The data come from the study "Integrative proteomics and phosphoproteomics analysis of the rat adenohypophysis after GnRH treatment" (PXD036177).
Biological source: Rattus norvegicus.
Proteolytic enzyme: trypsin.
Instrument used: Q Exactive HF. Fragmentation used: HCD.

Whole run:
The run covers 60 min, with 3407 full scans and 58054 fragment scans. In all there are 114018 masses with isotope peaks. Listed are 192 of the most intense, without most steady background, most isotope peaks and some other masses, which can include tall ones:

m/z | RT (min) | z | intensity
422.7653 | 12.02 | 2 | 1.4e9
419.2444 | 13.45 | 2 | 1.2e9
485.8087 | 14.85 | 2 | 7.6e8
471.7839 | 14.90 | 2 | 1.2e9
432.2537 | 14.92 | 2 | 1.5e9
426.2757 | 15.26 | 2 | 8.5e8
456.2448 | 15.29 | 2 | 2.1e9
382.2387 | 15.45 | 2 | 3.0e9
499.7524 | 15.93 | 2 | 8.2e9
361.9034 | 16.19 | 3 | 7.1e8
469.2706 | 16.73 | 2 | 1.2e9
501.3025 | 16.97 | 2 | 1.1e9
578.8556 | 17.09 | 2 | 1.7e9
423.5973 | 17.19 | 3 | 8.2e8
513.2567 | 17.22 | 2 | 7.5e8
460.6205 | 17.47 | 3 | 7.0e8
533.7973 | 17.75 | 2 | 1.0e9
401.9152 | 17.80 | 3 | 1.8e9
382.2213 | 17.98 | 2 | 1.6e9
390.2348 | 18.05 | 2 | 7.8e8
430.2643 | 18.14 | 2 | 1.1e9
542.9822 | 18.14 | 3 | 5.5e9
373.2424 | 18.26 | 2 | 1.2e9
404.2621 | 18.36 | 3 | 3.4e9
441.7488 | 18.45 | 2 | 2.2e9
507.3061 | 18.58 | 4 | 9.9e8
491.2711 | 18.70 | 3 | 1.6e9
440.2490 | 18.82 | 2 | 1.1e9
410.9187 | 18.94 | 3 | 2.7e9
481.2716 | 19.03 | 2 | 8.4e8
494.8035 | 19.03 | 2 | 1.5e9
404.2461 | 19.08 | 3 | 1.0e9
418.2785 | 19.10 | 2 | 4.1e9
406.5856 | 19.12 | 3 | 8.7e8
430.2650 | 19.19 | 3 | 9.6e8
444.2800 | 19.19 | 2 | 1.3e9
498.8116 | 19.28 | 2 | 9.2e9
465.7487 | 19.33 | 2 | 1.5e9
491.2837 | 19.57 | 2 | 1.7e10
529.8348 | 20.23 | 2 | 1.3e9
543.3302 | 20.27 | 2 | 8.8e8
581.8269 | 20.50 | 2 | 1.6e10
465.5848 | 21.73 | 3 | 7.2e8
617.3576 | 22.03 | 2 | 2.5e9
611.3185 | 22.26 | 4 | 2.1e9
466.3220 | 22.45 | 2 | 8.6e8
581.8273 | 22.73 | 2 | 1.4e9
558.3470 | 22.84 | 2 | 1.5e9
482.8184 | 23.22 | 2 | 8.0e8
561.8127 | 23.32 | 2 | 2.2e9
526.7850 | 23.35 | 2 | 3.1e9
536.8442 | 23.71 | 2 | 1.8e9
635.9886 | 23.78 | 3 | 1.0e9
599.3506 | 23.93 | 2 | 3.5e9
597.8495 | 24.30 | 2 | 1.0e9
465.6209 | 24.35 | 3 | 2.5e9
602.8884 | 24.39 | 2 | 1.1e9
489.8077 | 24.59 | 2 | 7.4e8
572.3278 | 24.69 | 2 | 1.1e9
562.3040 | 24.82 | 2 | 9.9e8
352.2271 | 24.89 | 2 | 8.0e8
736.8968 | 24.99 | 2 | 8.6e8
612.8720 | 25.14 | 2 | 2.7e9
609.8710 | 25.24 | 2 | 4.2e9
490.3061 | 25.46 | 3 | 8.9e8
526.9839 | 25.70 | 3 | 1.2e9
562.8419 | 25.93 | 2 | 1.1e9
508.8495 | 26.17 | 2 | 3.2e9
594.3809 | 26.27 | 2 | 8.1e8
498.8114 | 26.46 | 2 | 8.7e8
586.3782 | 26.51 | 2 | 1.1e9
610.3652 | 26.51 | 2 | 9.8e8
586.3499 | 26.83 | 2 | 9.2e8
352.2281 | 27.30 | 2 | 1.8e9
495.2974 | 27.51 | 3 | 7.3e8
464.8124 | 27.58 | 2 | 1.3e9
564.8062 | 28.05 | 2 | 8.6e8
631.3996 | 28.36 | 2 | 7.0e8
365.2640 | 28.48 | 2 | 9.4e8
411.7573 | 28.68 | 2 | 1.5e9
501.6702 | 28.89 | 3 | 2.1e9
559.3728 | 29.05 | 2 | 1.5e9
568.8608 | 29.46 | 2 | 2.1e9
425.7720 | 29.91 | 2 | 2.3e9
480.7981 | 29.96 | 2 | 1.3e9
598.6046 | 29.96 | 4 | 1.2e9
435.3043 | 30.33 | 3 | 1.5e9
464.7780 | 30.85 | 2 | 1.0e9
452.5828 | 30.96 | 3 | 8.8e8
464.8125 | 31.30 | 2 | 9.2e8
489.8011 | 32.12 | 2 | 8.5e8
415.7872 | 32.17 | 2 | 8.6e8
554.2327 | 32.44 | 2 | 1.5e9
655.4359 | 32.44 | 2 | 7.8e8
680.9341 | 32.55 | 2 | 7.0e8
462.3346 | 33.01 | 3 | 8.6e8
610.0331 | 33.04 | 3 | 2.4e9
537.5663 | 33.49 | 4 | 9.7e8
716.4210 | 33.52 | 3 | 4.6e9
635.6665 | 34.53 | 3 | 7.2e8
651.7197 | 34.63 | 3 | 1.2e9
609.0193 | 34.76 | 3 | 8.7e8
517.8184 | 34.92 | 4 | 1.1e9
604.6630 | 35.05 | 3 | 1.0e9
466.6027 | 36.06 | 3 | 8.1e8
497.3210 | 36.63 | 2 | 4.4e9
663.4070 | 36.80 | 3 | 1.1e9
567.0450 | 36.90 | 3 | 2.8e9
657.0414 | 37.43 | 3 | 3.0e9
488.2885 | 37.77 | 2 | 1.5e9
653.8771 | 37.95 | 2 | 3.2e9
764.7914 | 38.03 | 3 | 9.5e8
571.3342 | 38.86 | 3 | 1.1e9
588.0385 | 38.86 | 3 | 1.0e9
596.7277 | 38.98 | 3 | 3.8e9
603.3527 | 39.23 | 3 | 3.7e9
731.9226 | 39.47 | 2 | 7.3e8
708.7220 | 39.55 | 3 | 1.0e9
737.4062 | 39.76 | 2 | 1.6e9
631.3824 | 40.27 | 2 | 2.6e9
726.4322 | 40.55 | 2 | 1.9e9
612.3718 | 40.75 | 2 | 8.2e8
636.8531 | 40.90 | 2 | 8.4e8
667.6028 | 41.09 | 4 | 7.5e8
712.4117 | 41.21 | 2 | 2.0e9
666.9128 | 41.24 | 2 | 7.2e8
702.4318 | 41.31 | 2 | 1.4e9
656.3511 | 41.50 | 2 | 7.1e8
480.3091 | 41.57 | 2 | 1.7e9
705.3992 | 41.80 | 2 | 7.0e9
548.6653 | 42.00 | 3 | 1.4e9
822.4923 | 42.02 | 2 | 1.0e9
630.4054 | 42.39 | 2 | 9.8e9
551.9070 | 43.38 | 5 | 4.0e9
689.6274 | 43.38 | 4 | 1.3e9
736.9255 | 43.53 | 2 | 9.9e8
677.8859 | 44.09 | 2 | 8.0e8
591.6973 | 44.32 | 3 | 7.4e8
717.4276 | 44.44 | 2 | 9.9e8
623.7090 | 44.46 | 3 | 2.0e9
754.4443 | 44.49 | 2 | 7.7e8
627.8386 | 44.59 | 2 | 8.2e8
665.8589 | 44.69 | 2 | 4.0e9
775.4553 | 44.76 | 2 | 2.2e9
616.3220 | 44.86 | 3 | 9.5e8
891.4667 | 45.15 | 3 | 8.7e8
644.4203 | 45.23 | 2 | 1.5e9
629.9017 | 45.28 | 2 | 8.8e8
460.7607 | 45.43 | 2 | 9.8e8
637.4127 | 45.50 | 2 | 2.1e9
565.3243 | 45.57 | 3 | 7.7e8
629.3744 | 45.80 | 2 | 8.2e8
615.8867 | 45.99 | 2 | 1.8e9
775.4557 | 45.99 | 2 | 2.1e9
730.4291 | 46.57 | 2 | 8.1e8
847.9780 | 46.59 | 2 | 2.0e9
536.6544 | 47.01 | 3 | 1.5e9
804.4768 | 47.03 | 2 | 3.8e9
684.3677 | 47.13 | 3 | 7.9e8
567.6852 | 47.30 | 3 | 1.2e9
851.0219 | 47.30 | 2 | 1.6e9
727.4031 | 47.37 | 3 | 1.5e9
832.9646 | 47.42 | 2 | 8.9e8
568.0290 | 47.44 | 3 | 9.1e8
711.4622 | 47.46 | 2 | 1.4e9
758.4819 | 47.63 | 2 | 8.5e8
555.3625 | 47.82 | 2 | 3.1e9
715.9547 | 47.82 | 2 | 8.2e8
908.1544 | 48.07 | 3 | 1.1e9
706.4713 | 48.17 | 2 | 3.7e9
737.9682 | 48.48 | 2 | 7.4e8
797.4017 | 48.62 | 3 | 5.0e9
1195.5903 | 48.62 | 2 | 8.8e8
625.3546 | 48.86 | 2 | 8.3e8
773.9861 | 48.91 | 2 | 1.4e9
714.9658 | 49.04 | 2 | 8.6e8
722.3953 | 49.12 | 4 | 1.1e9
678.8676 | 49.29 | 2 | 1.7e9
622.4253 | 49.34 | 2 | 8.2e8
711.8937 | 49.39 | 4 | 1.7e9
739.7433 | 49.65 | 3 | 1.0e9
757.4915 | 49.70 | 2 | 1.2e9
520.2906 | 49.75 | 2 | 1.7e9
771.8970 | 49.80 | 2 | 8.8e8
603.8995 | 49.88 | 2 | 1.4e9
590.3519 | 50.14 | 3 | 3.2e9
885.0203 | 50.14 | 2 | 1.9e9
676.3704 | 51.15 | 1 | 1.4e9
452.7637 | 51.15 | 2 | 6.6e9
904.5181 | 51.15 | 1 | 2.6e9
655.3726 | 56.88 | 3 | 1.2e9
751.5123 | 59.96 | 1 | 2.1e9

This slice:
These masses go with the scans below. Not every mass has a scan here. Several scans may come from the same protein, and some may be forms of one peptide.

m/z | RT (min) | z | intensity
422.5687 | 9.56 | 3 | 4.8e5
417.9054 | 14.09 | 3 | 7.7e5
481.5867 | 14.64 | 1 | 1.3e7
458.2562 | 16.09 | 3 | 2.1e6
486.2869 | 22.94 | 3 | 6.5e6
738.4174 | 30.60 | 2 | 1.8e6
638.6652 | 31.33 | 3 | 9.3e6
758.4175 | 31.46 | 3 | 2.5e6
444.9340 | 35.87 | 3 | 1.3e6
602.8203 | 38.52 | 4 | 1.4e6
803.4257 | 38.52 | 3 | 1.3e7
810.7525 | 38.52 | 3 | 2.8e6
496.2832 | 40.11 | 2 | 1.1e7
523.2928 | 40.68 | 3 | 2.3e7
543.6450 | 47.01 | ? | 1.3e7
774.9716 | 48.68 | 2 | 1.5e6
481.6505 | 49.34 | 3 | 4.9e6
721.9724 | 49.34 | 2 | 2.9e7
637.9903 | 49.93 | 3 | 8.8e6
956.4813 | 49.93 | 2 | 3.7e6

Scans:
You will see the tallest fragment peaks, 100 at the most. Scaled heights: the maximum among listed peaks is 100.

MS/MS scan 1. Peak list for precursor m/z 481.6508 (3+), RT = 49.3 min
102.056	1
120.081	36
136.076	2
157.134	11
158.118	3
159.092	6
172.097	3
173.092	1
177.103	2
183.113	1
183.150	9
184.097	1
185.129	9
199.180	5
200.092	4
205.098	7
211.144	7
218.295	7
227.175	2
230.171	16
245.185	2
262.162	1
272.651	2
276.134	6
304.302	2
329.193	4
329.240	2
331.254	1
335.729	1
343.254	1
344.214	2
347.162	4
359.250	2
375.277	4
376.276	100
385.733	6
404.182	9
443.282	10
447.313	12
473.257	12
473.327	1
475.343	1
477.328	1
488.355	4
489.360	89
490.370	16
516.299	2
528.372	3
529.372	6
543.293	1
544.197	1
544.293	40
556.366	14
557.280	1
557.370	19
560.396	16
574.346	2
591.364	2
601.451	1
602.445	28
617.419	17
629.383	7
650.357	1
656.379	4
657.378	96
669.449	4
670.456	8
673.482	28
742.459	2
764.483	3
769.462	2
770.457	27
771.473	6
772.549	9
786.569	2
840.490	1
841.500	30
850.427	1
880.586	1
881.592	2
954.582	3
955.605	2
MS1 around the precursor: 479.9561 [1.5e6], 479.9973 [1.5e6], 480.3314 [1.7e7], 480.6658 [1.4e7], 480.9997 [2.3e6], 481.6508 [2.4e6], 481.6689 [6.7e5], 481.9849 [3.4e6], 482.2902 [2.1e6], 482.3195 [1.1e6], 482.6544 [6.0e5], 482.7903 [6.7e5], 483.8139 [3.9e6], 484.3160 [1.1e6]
Explained peaks: 376.276: y1; 489.360: y2; 245.185: y2++; 602.445: y3; 673.482: y4; 786.569: y5; 344.214: b1; 473.257: b2; 544.293: b3; 657.378: b4; 770.457: b5; 841.500: b6; 954.582: b7; 359.250: y1-NH3; 516.299: a3; 629.383: a4; 157.134: int AL-CO; 185.129: int AL; 199.180: int LI-CO; 227.175: int LI; 102.056: imm(E); 230.171: tag ion
Call: [TMT6plex]-NEALIALLK[TMT6plex]
Assignment confidence: very strong
Source protein: Plastin 1 (Pls1, A0A0G2QC04)

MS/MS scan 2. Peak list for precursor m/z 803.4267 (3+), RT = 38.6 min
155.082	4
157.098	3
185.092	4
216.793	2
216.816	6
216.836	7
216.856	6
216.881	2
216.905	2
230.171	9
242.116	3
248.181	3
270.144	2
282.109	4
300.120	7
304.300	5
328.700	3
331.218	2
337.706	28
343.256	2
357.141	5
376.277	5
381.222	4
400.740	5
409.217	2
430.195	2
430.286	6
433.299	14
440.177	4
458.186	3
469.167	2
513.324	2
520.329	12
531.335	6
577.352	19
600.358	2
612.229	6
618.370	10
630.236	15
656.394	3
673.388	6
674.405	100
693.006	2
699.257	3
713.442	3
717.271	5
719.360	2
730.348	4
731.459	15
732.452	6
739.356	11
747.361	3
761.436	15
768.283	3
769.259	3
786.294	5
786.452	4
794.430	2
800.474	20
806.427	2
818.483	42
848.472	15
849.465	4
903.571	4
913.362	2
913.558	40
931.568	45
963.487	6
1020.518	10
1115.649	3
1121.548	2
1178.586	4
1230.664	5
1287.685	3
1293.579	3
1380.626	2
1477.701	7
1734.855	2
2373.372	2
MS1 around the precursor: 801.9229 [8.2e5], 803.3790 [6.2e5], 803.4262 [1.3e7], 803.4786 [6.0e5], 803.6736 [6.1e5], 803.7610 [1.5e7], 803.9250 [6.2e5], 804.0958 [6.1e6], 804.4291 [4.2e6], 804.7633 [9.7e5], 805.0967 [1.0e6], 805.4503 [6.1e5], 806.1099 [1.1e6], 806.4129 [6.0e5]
Explained peaks: 376.277: y1; 433.299: y2; 520.329: y3; 577.352: y4; 674.405: y5; 337.706: y5++; 761.436: y6; 381.222: y6++; 848.472: y7; 963.487: y8; 1020.518: y9; 1178.586: y11; 1477.701: y14; 739.356: y14++; 331.218: b1; 430.286: b2; 531.335: b3; 618.370: b4; 731.459: b5; 818.483: b6; 931.568: b7; 1115.649: b9; 1734.855: b16; 656.394: y5-H2O; 328.700: y5-H2O++; 730.348: y14-H2O++; 513.324: b3-H2O; 600.358: b4-H2O; 713.442: b5-H2O; 800.474: b6-H2O; 913.558: b7-H2O; 903.571: a7; 155.082: int PG; 157.098: int PS-CO; 185.092: int PS; 242.116: int SPG; 282.109: int PSD-H2O; 300.120: int PSD; 357.141: int PSDG; 458.186: int PSDGT; 230.171: tag ion
Call: [TMT6plex]-TVTSLSLPSDGTGDSSPGSGK[TMT6plex]
Assignment confidence: very strong
Source protein: GPRIN family member 3 (Gprin3, A0ABK0LZG4)

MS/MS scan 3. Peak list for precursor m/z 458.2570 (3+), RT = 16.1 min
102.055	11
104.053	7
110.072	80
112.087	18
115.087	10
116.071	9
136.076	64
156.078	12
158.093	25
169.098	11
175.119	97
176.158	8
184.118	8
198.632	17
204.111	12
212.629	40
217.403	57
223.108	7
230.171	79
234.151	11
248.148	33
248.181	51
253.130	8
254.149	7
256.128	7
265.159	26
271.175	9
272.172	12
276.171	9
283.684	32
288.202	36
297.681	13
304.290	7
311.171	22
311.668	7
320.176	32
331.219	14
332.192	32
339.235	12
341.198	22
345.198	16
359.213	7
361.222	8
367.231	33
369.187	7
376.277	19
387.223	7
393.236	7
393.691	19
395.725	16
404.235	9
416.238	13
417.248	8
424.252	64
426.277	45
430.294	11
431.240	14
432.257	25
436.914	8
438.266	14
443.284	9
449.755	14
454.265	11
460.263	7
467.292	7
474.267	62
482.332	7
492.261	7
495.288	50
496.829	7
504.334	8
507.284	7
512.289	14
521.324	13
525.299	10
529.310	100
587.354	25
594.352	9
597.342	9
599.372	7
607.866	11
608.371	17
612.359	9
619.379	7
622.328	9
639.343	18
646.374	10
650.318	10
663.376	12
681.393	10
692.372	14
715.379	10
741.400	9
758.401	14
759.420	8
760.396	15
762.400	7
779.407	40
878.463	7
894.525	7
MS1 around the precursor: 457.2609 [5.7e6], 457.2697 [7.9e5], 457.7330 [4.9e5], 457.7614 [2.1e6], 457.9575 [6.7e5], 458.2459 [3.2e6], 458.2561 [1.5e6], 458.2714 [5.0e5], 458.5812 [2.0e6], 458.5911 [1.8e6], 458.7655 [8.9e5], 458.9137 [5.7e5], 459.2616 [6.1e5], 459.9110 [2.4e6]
Explained peaks: 175.119: y1; 361.222: y3; 432.257: y4; 529.310: y5; 265.159: y5++; 692.372: y6; 779.407: y7; 878.463: y8; 424.252: b2; 212.629: b2++; 495.288: b3; 248.148: b3++; 594.352: b4; 297.681: b4++; 681.393: b5; 341.198: b5++; 158.093: y1-NH3; 512.289: y5-NH3; 663.376: b5-H2O; 332.192: b5-H2O++; 467.292: a3; 169.098: int PA; 256.128: int PAS; 110.072: imm(H); 112.087: imm(R-NH3); 136.076: imm(Y); 230.171: tag ion
Call: [TMT6plex]-GHAVSYPASVR
Assignment confidence: very strong
Source protein: Tenascin XB (Tnxb, A0A8I6AJ44)
Apparently also in the isolation window: [TMT6plex]-HASNM[Oxidation]LGELR, charge 3, m/z 458.25; its peaks: 288.202: y2; 417.248: y3; 438.266: b2; 474.267: y4; 525.299: b3; 587.354: y5; 639.343: b4

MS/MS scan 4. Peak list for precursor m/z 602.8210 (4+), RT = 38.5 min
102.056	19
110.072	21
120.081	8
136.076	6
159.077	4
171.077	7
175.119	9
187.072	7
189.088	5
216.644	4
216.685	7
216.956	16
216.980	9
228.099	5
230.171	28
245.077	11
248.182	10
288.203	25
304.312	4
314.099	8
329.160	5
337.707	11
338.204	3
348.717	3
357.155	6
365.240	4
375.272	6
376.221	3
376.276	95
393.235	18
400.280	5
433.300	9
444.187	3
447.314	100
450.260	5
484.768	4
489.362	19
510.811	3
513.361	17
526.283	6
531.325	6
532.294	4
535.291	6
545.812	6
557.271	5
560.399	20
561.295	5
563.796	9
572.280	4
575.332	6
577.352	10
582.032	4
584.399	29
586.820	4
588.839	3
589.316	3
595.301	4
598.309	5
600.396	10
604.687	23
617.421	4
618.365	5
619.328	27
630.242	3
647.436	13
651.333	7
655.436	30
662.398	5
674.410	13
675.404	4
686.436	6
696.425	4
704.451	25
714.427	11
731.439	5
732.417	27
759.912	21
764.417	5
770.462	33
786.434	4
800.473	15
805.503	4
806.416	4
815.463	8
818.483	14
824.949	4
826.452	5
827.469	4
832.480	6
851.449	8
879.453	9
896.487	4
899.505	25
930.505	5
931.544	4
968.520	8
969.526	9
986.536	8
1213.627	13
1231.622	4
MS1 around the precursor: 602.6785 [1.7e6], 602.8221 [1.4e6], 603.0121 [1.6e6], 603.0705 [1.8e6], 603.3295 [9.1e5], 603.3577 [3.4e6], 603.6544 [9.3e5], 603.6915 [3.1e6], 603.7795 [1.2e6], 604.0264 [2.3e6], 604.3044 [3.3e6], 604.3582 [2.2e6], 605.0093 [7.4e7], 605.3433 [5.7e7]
Same neutral mass as scan 2, in a different charge state and at about the same time. The peaks in common include scan 2's b3, b4, b6, y1, y2, y4, y5 and y5++.
Explained peaks: 376.276: y1; 433.300: y2; 577.352: y4; 674.410: y5; 337.707: y5++; 561.295: y10++; 531.325: b3; 618.365: b4; 731.439: b5; 818.483: b6; 800.473: b6-H2O; 598.309: p-H2O++++; 230.171: tag ion
Call: [TMT6plex]-TVTSLSLPSDGTGDSSPGSGK[TMT6plex]
Assignment confidence: strong
Source protein: GPRIN family member 3 (Gprin3, A0ABK0LZG4)

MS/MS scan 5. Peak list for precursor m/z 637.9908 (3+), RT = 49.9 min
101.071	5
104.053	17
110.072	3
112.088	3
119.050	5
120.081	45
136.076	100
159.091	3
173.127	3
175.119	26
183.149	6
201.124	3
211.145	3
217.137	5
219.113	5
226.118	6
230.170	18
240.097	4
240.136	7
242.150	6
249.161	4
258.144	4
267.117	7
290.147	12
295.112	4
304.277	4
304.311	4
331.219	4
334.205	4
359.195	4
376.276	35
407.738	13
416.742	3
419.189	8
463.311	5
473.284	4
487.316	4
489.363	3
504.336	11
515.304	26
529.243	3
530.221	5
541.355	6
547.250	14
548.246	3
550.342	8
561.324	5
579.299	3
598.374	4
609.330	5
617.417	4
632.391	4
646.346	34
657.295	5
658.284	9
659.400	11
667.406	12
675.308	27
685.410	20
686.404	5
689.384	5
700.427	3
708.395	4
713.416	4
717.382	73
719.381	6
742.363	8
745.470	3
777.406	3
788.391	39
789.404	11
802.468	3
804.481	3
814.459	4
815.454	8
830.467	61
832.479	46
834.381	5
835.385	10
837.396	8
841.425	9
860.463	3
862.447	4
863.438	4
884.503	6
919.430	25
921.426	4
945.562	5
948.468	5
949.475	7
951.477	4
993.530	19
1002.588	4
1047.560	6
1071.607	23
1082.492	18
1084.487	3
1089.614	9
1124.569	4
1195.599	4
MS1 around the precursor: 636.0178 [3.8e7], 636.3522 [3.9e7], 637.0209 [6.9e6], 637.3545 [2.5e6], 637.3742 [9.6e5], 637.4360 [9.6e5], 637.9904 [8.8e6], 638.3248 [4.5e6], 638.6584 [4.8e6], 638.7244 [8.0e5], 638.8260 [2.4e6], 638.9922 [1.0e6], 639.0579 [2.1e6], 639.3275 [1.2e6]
Explained peaks: 175.119: y1; 290.147: y2; 419.189: y3; 547.250: y4; 675.308: y5; 788.391: y6; 919.430: y7; 1082.492: y8; 515.304: b3; 646.346: b4; 717.382: b5; 830.467: b6; 993.530: b7; 1124.569: b8; 529.243: y4-H2O; 530.221: y4-NH3; 657.295: y5-H2O; 658.284: y5-NH3; 689.384: a5; 802.468: a6; 242.150: int LQ; 267.117: int YM-CO; 295.112: int YM; 101.071: imm(Q); 104.053: imm(M); 112.088: imm(R-NH3); 136.076: imm(Y); 230.170: tag ion
Call: [TMT6plex]-AVDMALYMLQQEDR
Assignment confidence: very strong
Source protein: Lysophosphatidic acid phosphatase type 6 (Acp6, F6Q1U6)

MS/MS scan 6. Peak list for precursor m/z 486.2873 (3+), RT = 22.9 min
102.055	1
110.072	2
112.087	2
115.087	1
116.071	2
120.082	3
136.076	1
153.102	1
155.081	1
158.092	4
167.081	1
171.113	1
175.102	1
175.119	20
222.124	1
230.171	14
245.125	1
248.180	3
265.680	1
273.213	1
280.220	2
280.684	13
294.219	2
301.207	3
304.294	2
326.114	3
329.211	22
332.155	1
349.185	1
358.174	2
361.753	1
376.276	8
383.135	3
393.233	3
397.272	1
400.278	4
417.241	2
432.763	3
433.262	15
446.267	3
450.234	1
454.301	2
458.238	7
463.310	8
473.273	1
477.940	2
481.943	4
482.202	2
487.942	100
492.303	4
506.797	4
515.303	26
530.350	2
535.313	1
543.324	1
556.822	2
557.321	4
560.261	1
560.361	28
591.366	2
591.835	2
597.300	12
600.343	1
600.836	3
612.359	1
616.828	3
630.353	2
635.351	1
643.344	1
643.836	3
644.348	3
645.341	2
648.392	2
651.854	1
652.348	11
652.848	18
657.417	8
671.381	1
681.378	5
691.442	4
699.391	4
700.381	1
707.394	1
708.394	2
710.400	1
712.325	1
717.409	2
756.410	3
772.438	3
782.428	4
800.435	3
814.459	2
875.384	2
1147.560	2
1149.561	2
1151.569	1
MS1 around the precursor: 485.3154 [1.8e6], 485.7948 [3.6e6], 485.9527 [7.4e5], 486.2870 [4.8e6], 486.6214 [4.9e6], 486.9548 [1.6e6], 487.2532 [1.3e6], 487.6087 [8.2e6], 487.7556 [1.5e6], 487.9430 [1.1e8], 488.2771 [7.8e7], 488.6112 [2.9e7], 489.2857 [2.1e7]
Explained peaks: 376.276: y1; 463.310: y2; 560.361: y3; 280.684: y3++; 657.417: y4; 329.211: y4++; 301.207: b1; 400.278: b2; 515.303: b3; 612.359: b4; 699.391: b5; 800.435: b6; 681.378: b5-H2O; 782.428: b6-H2O; 273.213: a1; 772.438: a6; 230.171: tag ion
Call: [TMT6plex]-AVDPSTPPSK[TMT6plex]
Assignment confidence: very strong
Source protein: Lysophosphatidic acid phosphatase type 6 (Acp6, F6Q1U6)

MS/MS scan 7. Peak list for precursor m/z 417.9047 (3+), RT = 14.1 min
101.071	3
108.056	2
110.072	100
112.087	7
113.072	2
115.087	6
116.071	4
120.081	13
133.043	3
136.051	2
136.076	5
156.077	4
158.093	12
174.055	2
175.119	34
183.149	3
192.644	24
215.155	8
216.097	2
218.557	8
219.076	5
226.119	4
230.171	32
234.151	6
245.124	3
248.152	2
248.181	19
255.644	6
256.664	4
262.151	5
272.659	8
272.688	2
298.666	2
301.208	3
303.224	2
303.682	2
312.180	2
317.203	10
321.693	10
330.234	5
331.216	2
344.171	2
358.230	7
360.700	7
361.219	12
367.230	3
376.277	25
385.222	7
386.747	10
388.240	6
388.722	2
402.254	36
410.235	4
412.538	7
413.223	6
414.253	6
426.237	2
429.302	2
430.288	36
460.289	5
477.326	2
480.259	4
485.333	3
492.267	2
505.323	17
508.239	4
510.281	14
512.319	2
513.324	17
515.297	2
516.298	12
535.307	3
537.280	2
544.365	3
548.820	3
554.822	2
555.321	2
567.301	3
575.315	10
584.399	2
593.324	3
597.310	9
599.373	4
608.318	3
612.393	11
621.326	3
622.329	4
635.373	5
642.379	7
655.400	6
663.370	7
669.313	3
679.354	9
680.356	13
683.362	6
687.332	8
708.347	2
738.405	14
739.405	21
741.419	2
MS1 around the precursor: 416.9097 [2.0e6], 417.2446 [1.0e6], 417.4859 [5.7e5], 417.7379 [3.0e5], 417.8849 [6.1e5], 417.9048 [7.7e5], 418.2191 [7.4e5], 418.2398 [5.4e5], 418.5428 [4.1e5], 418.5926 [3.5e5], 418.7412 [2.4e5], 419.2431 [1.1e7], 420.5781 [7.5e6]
Explained peaks: 175.119: y1; 312.180: y2; 413.223: y3; 510.281: y4; 255.644: y4++; 597.310: y5; 317.203: b1; 430.288: b2; 655.400: b4; 158.093: y1-NH3; 492.267: y4-H2O; 708.347: y6-NH3; 426.237: int LPQS; 101.071: imm(Q); 110.072: imm(H); 112.087: imm(R-NH3); 230.171: tag ion
Call: [TMT6plex]-SLPQSPTHR
Assignment confidence: very strong
Source protein: Caskin-1 (Caskin1, Q8VHK2)

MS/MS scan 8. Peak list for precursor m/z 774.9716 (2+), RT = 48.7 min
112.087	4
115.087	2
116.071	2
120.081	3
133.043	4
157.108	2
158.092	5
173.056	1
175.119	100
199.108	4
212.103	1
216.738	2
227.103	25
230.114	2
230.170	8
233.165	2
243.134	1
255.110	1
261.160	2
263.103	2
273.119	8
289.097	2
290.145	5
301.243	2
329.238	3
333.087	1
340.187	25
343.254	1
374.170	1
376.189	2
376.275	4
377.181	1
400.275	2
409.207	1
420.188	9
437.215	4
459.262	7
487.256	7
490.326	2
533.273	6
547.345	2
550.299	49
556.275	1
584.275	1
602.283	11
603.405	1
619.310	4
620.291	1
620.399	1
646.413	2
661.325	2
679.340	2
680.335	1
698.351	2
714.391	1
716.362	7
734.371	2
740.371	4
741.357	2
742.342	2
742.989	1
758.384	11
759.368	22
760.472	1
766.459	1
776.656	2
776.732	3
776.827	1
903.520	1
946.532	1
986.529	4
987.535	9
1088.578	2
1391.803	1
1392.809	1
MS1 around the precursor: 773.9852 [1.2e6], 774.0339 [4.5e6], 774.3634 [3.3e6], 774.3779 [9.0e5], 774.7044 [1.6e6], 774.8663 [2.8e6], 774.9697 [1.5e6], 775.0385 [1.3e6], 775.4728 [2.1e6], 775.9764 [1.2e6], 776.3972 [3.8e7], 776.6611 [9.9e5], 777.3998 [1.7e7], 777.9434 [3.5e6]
Explained peaks: 376.275: y1; 490.326: y2; 603.405: y3; 903.520: y5; 329.238: b1; 400.275: b2; 547.345: b3; 646.413: b4; 946.532: b6; 301.243: a1; 766.459: p-NH3++; 120.081: imm(F); 230.170: tag ion
Call: [TMT6plex]-VAFVNWINK[TMT6plex]
Assignment confidence: strong
Source protein: Plastin 1 (Pls1, A0A0G2QC04)

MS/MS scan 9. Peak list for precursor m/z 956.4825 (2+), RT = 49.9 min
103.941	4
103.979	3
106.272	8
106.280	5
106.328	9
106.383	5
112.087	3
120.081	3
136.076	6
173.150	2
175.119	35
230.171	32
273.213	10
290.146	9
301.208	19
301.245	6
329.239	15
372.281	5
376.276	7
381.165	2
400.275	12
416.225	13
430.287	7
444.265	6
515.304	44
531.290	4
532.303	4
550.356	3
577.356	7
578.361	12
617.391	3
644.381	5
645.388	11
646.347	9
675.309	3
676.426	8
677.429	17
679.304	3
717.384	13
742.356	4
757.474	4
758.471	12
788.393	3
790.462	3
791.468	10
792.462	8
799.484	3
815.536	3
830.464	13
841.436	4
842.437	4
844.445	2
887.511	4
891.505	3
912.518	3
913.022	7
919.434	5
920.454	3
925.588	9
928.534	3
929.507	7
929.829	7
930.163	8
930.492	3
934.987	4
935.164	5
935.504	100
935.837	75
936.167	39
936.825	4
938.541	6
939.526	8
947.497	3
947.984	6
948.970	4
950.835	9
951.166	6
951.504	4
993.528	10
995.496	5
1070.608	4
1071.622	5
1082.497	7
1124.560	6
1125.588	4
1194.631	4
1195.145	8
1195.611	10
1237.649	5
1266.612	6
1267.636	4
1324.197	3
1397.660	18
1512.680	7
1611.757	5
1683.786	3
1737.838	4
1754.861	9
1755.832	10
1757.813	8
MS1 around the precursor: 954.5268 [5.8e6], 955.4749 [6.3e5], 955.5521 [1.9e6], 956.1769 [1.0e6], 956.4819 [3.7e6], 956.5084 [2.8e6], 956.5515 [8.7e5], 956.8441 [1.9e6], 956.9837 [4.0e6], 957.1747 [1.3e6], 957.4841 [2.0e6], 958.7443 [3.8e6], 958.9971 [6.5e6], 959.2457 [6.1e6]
Same neutral mass as scan 5, in a different charge state and at about the same time. Shared peaks include that scan's b7, b8, y1, y2, y5, y6, y7 and y8.
Explained peaks: 175.119: y1; 290.146: y2; 675.309: y5; 788.393: y6; 919.434: y7; 1082.497: y8; 1266.612: y10; 1397.660: y11; 1512.680: y12; 1611.757: y13; 301.208: b1; 400.275: b2; 515.304: b3; 646.347: b4; 717.384: b5; 830.464: b6; 993.528: b7; 1124.560: b8; 1237.649: b9; 1737.838: b13; 273.213: a1; 372.281: a2; 112.087: imm(R-NH3); 136.076: imm(Y); 230.171: tag ion
Call: [TMT6plex]-AVDMALYMLQQEDR
Assignment confidence: very strong
Source protein: Lysophosphatidic acid phosphatase type 6 (Acp6, F6Q1U6)

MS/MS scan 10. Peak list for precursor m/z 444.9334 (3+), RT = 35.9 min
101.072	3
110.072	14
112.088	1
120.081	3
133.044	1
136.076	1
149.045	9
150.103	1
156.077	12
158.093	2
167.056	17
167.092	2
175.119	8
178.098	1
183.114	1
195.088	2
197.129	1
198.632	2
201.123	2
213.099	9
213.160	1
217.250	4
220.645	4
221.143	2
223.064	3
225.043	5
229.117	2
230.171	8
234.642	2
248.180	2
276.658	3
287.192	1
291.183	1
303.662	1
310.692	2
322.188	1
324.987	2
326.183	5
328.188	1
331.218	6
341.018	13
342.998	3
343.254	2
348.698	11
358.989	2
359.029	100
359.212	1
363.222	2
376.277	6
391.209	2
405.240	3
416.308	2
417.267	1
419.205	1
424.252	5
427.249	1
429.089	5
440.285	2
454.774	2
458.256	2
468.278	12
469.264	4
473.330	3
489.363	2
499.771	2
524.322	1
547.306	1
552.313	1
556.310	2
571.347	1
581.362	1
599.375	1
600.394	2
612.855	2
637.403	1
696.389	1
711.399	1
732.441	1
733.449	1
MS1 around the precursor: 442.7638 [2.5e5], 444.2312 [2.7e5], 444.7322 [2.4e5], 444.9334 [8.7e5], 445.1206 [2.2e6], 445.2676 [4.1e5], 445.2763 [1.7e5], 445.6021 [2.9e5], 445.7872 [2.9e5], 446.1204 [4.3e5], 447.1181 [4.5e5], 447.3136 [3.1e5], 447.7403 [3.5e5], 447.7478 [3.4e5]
Explained peaks: no assignments
Call: unknown

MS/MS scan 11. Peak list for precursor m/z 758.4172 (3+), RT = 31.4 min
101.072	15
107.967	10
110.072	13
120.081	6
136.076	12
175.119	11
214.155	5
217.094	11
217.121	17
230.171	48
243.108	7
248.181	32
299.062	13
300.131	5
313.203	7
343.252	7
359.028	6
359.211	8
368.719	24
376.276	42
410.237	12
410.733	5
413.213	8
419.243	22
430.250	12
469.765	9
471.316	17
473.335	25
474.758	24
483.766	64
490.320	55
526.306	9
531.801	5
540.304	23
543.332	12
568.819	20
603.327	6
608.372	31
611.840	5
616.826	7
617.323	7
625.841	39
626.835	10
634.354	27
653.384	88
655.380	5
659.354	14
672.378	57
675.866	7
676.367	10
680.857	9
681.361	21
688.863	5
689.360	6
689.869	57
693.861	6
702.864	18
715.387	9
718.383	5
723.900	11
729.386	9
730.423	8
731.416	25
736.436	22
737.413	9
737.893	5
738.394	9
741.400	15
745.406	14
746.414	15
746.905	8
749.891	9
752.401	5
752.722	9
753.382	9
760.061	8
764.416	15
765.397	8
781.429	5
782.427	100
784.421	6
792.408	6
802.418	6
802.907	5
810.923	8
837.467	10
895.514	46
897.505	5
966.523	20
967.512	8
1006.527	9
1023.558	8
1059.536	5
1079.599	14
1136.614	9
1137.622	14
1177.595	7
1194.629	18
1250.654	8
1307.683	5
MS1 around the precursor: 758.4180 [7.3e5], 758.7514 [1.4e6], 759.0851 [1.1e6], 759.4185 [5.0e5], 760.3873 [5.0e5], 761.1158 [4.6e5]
Explained peaks: 376.276: y1; 490.320: y2; 653.384: y3; 782.427: y4; 895.514: y5; 1023.558: y6; 1137.622: y7; 1194.629: y8; 343.252: b1; 471.316: b2; 608.372: b3; 736.436: b4; 368.719: b4++; 837.467: b5; 419.243: b5++; 966.523: b6; 483.766: b6++; 1079.599: b7; 540.304: b7++; 1136.614: b8; 568.819: b8++; 1250.654: b9; 625.841: b9++; 689.869: b10++; 746.414: b11++; 810.923: b12++; 764.416: y4-H2O; 765.397: y4-NH3; 1006.527: y6-NH3; 1177.595: y8-NH3; 410.237: b5-H2O++; 410.733: b5-NH3++; 474.758: b6-H2O++; 531.801: b7-NH3++; 616.826: b9-H2O++; 617.323: b9-NH3++; 680.857: b10-H2O++; 681.361: b10-NH3++; 737.413: b11-H2O++; 737.893: b11-NH3++; 802.418: b12-NH3++; 752.401: p-H2O+++; 243.108: int NQ; 300.131: int GNQ; 413.213: int LGNQ; 101.072: imm(Q); 110.072: imm(H); 136.076: imm(Y); 230.171: tag ion; 738.394: b11-NH3++ iso1
Call: [TMT6plex]-LQHQTELGNQLEYNK[TMT6plex]
Assignment confidence: very strong
Source protein: Serine/threonine-protein kinase TAO2 (Taok2, Q9JLS3)

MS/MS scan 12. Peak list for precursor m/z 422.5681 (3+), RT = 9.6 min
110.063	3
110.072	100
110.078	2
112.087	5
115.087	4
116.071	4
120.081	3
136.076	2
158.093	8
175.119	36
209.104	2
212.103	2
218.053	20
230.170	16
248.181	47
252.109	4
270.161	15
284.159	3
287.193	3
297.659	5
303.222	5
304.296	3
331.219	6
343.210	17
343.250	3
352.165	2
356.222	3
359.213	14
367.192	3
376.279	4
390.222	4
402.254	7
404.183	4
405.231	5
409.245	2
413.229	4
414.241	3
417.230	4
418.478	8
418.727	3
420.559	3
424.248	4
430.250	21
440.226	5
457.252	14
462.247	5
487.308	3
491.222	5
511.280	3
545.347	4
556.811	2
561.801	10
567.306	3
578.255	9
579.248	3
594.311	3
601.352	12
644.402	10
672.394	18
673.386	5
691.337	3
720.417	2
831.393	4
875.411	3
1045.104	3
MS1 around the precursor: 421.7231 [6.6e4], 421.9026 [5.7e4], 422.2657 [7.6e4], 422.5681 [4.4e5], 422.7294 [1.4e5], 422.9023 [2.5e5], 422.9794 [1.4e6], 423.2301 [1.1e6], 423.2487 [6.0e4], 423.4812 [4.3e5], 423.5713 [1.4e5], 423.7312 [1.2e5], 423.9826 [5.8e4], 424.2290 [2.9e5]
Explained peaks: 175.119: y1; 343.210: y3; 457.252: y4; 594.311: y5; 297.659: y5++; 287.193: b1; 487.308: b3; 601.352: b5; 672.394: b6; 405.231: b7++; 462.247: b8++; 158.093: y1-NH3; 440.226: y4-NH3; 209.104: int AH; 212.103: int NP; 252.109: int HN; 110.072: imm(H); 112.087: imm(R-NH3); 230.170: tag ion
Call: [TMT6plex]-GLSGGAHNPAR
Assignment confidence: very strong
Source protein: Adhesion G protein-coupled receptor A2 (Adgra2, A0A8I6G7Z0)

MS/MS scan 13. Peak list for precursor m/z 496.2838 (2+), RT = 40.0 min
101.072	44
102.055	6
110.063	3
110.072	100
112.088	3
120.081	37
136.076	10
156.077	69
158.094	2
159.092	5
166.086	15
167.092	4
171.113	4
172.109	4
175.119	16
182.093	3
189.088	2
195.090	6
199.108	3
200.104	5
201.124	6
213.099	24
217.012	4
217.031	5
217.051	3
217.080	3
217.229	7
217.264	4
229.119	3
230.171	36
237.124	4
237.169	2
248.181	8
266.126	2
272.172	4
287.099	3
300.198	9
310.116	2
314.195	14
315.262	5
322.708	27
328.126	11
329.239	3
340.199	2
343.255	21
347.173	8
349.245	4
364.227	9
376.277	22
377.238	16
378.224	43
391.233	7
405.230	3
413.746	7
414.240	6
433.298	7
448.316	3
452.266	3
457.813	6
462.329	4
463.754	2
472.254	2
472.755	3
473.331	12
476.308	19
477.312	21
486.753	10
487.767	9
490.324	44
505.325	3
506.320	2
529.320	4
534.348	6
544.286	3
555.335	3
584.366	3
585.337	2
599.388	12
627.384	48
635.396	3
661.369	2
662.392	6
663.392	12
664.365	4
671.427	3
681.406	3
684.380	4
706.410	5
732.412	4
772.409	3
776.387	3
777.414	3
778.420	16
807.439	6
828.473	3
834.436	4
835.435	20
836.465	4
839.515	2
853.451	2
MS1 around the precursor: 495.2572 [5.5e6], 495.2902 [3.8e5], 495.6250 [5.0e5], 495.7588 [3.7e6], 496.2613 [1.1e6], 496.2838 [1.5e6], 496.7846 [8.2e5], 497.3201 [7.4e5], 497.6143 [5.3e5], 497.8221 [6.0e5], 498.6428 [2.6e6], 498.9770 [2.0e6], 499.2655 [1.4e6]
Explained peaks: no assignments
Call: not identified

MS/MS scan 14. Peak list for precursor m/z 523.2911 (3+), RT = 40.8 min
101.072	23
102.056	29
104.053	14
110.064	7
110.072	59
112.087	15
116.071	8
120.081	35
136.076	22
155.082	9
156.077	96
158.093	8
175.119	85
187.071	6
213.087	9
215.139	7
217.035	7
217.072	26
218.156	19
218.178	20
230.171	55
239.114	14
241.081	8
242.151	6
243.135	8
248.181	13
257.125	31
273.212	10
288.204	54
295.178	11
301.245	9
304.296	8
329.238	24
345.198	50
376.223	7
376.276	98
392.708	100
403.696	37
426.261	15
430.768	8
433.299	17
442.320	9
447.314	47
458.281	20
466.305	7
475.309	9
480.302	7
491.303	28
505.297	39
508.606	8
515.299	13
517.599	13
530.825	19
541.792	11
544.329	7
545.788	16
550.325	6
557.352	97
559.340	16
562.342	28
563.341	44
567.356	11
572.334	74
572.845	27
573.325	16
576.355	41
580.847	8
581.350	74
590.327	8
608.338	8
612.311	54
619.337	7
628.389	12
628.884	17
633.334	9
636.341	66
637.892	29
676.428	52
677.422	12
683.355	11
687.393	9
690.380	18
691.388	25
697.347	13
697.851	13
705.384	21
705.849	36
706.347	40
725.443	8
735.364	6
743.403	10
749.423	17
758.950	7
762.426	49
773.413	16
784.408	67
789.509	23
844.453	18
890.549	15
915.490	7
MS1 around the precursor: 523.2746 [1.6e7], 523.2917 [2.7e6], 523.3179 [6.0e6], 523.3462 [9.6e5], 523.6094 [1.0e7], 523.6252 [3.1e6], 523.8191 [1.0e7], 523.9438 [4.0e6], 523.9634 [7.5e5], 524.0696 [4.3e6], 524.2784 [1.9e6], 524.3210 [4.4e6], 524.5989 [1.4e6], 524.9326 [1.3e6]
Explained peaks: 376.276: y1; 491.303: y2; 562.342: y3; 691.388: y4; 505.297: b3; 636.341: b4; 749.423: b5; 544.329: y3-H2O; 915.490: y6-NH3; 273.212: a1; 101.072: imm(Q); 102.056: imm(E); 104.053: imm(M); 120.081: imm(F); 230.171: tag ion
Call: [TMT6plex]-AGFMLQEADK[TMT6plex]
Assignment confidence: very strong
Source protein: Plastin 1 (Pls1, A0A0G2QC04)

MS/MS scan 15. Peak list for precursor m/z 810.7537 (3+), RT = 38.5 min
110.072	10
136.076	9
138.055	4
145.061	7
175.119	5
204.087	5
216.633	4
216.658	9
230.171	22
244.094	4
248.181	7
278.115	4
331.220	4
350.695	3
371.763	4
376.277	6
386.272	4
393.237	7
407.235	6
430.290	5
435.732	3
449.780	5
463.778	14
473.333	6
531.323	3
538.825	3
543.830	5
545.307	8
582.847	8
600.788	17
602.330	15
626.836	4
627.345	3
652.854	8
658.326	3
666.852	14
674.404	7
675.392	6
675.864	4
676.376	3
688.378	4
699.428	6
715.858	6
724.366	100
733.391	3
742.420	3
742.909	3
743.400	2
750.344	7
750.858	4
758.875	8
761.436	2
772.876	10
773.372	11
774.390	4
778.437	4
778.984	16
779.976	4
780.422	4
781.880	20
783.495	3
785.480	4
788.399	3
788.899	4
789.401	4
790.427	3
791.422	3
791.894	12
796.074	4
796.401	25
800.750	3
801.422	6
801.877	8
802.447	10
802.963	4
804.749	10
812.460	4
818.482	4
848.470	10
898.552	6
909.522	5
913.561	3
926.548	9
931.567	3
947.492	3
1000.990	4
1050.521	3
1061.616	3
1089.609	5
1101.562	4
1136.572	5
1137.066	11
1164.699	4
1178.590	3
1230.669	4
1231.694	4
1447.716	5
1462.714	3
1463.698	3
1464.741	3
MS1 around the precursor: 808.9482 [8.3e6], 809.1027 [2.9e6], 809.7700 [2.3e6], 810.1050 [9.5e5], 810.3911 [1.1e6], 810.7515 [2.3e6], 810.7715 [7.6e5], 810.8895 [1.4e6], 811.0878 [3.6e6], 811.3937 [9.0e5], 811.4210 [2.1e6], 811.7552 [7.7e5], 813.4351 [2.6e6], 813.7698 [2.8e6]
Explained peaks: 376.277: y1; 674.404: y5; 761.436: y6; 848.470: y7; 600.788: y11++; 750.344: y14++; 1000.990: y19++; 1050.521: y20++; 331.220: b1; 430.290: b2; 818.482: b6; 931.567: b7; 1230.669: b10; 913.561: b7-H2O; 804.749: p-H2O+++; 230.171: tag ion
Call: [TMT6plex]-TVTSLSLPSDGTGDSSPGSGK[TMT6plex] with a sodium ion in place of a proton (+21.982 Da); the site is not settled
Assignment confidence: weak
Source protein: GPRIN family member 3 (Gprin3, A0ABK0LZG4), if the peptide is right

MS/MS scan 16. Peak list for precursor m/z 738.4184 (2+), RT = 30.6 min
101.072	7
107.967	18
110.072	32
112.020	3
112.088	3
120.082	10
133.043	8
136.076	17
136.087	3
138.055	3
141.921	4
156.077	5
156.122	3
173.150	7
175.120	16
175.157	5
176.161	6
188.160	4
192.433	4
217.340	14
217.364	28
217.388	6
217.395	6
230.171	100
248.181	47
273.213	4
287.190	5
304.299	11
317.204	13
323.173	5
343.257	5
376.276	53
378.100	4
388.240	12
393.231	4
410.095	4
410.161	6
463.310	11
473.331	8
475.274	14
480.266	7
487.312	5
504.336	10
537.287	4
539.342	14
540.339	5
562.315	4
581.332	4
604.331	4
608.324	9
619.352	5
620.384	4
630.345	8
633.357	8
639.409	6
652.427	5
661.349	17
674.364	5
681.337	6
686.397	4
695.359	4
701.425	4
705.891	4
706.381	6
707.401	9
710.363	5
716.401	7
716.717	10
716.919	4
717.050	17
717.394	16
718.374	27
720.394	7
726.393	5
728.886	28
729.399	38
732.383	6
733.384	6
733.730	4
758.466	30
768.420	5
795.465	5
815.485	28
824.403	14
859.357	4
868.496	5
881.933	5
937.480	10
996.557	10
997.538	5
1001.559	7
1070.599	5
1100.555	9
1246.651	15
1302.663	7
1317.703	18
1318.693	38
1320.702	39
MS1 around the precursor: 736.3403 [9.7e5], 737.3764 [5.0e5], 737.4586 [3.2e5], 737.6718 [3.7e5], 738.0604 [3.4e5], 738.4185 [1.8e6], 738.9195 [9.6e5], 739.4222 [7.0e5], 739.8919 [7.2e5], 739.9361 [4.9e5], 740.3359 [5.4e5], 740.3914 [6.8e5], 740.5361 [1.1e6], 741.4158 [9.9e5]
Explained peaks: 376.276: y1; 463.310: y2; 758.466: y5; 815.485: y6; 1001.559: y7; 287.190: b1; 388.240: b2; 475.274: b3; 661.349: b4; 718.374: b5; 1100.555: b9; 1070.599: y8-H2O; 633.357: a4; 729.399: p-H2O++; 230.171: tag ion
Call: [TMT6plex]-GTSWGPPTSK[TMT6plex]
Assignment confidence: very strong
Source protein: Tenascin XB (Tnxb, A0A8I6AJ44)

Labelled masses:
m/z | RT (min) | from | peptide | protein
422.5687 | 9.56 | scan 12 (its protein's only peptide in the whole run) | [TMT6plex]-GLSGGAHNPAR | Adgra2 (rests on one peptide)
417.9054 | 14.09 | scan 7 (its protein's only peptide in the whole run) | [TMT6plex]-SLPQSPTHR | Caskin1 (rests on one peptide)
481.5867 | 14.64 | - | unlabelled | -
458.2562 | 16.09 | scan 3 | [TMT6plex]-GHAVSYPASVR | Tnxb
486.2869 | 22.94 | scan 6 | [TMT6plex]-AVDPSTPPSK[TMT6plex] | Acp6
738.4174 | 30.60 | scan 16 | [TMT6plex]-GTSWGPPTSK[TMT6plex] | Tnxb
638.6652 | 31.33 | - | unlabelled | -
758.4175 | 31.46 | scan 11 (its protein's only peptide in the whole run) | [TMT6plex]-LQHQTELGNQLEYNK[TMT6plex] | Taok2 (rests on one peptide)
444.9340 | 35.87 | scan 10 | unlabelled | -
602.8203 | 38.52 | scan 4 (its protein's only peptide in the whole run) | [TMT6plex]-TVTSLSLPSDGTGDSSPGSGK[TMT6plex] | Gprin3 (rests on one peptide)
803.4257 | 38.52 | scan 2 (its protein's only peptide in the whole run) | [TMT6plex]-TVTSLSLPSDGTGDSSPGSGK[TMT6plex] | Gprin3 (rests on one peptide)
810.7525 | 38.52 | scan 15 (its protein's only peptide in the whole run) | [TMT6plex]-TVTSLSLPSDGTGDSSPGSGK[TMT6plex] + a sodium ion in place of a proton (+21.982 Da) (site open) (only a guess) | Gprin3, if the peptide is right (rests on one peptide)
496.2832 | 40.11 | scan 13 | unlabelled | -
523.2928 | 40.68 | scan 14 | [TMT6plex]-AGFMLQEADK[TMT6plex] | Pls1
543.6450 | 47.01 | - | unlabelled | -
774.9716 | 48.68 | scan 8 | [TMT6plex]-VAFVNWINK[TMT6plex] | Pls1
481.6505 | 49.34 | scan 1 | [TMT6plex]-NEALIALLK[TMT6plex] | Pls1
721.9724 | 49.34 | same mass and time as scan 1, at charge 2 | [TMT6plex]-NEALIALLK[TMT6plex] | Pls1
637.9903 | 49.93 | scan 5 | [TMT6plex]-AVDMALYMLQQEDR | Acp6
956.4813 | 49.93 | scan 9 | [TMT6plex]-AVDMALYMLQQEDR | Acp6

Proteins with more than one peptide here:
- Scans 1, 8 and 14: 3 peptides of Plastin 1 (Pls1, A0A0G2QC04). These scans cover residues 126-134, 247-255 and 336-345 of its 637 residues.
- Scans 3 and 16: 2 peptides of Tenascin XB (Tnxb, A0A8I6AJ44). These scans cover residues 814-823 and 902-912 of its 4433 residues.
- Scans 5, 6 and 9: 2 peptides of Lysophosphatidic acid phosphatase type 6 (Acp6, F6Q1U6). These scans cover residues 268-281 and 302-311 of its 413 residues.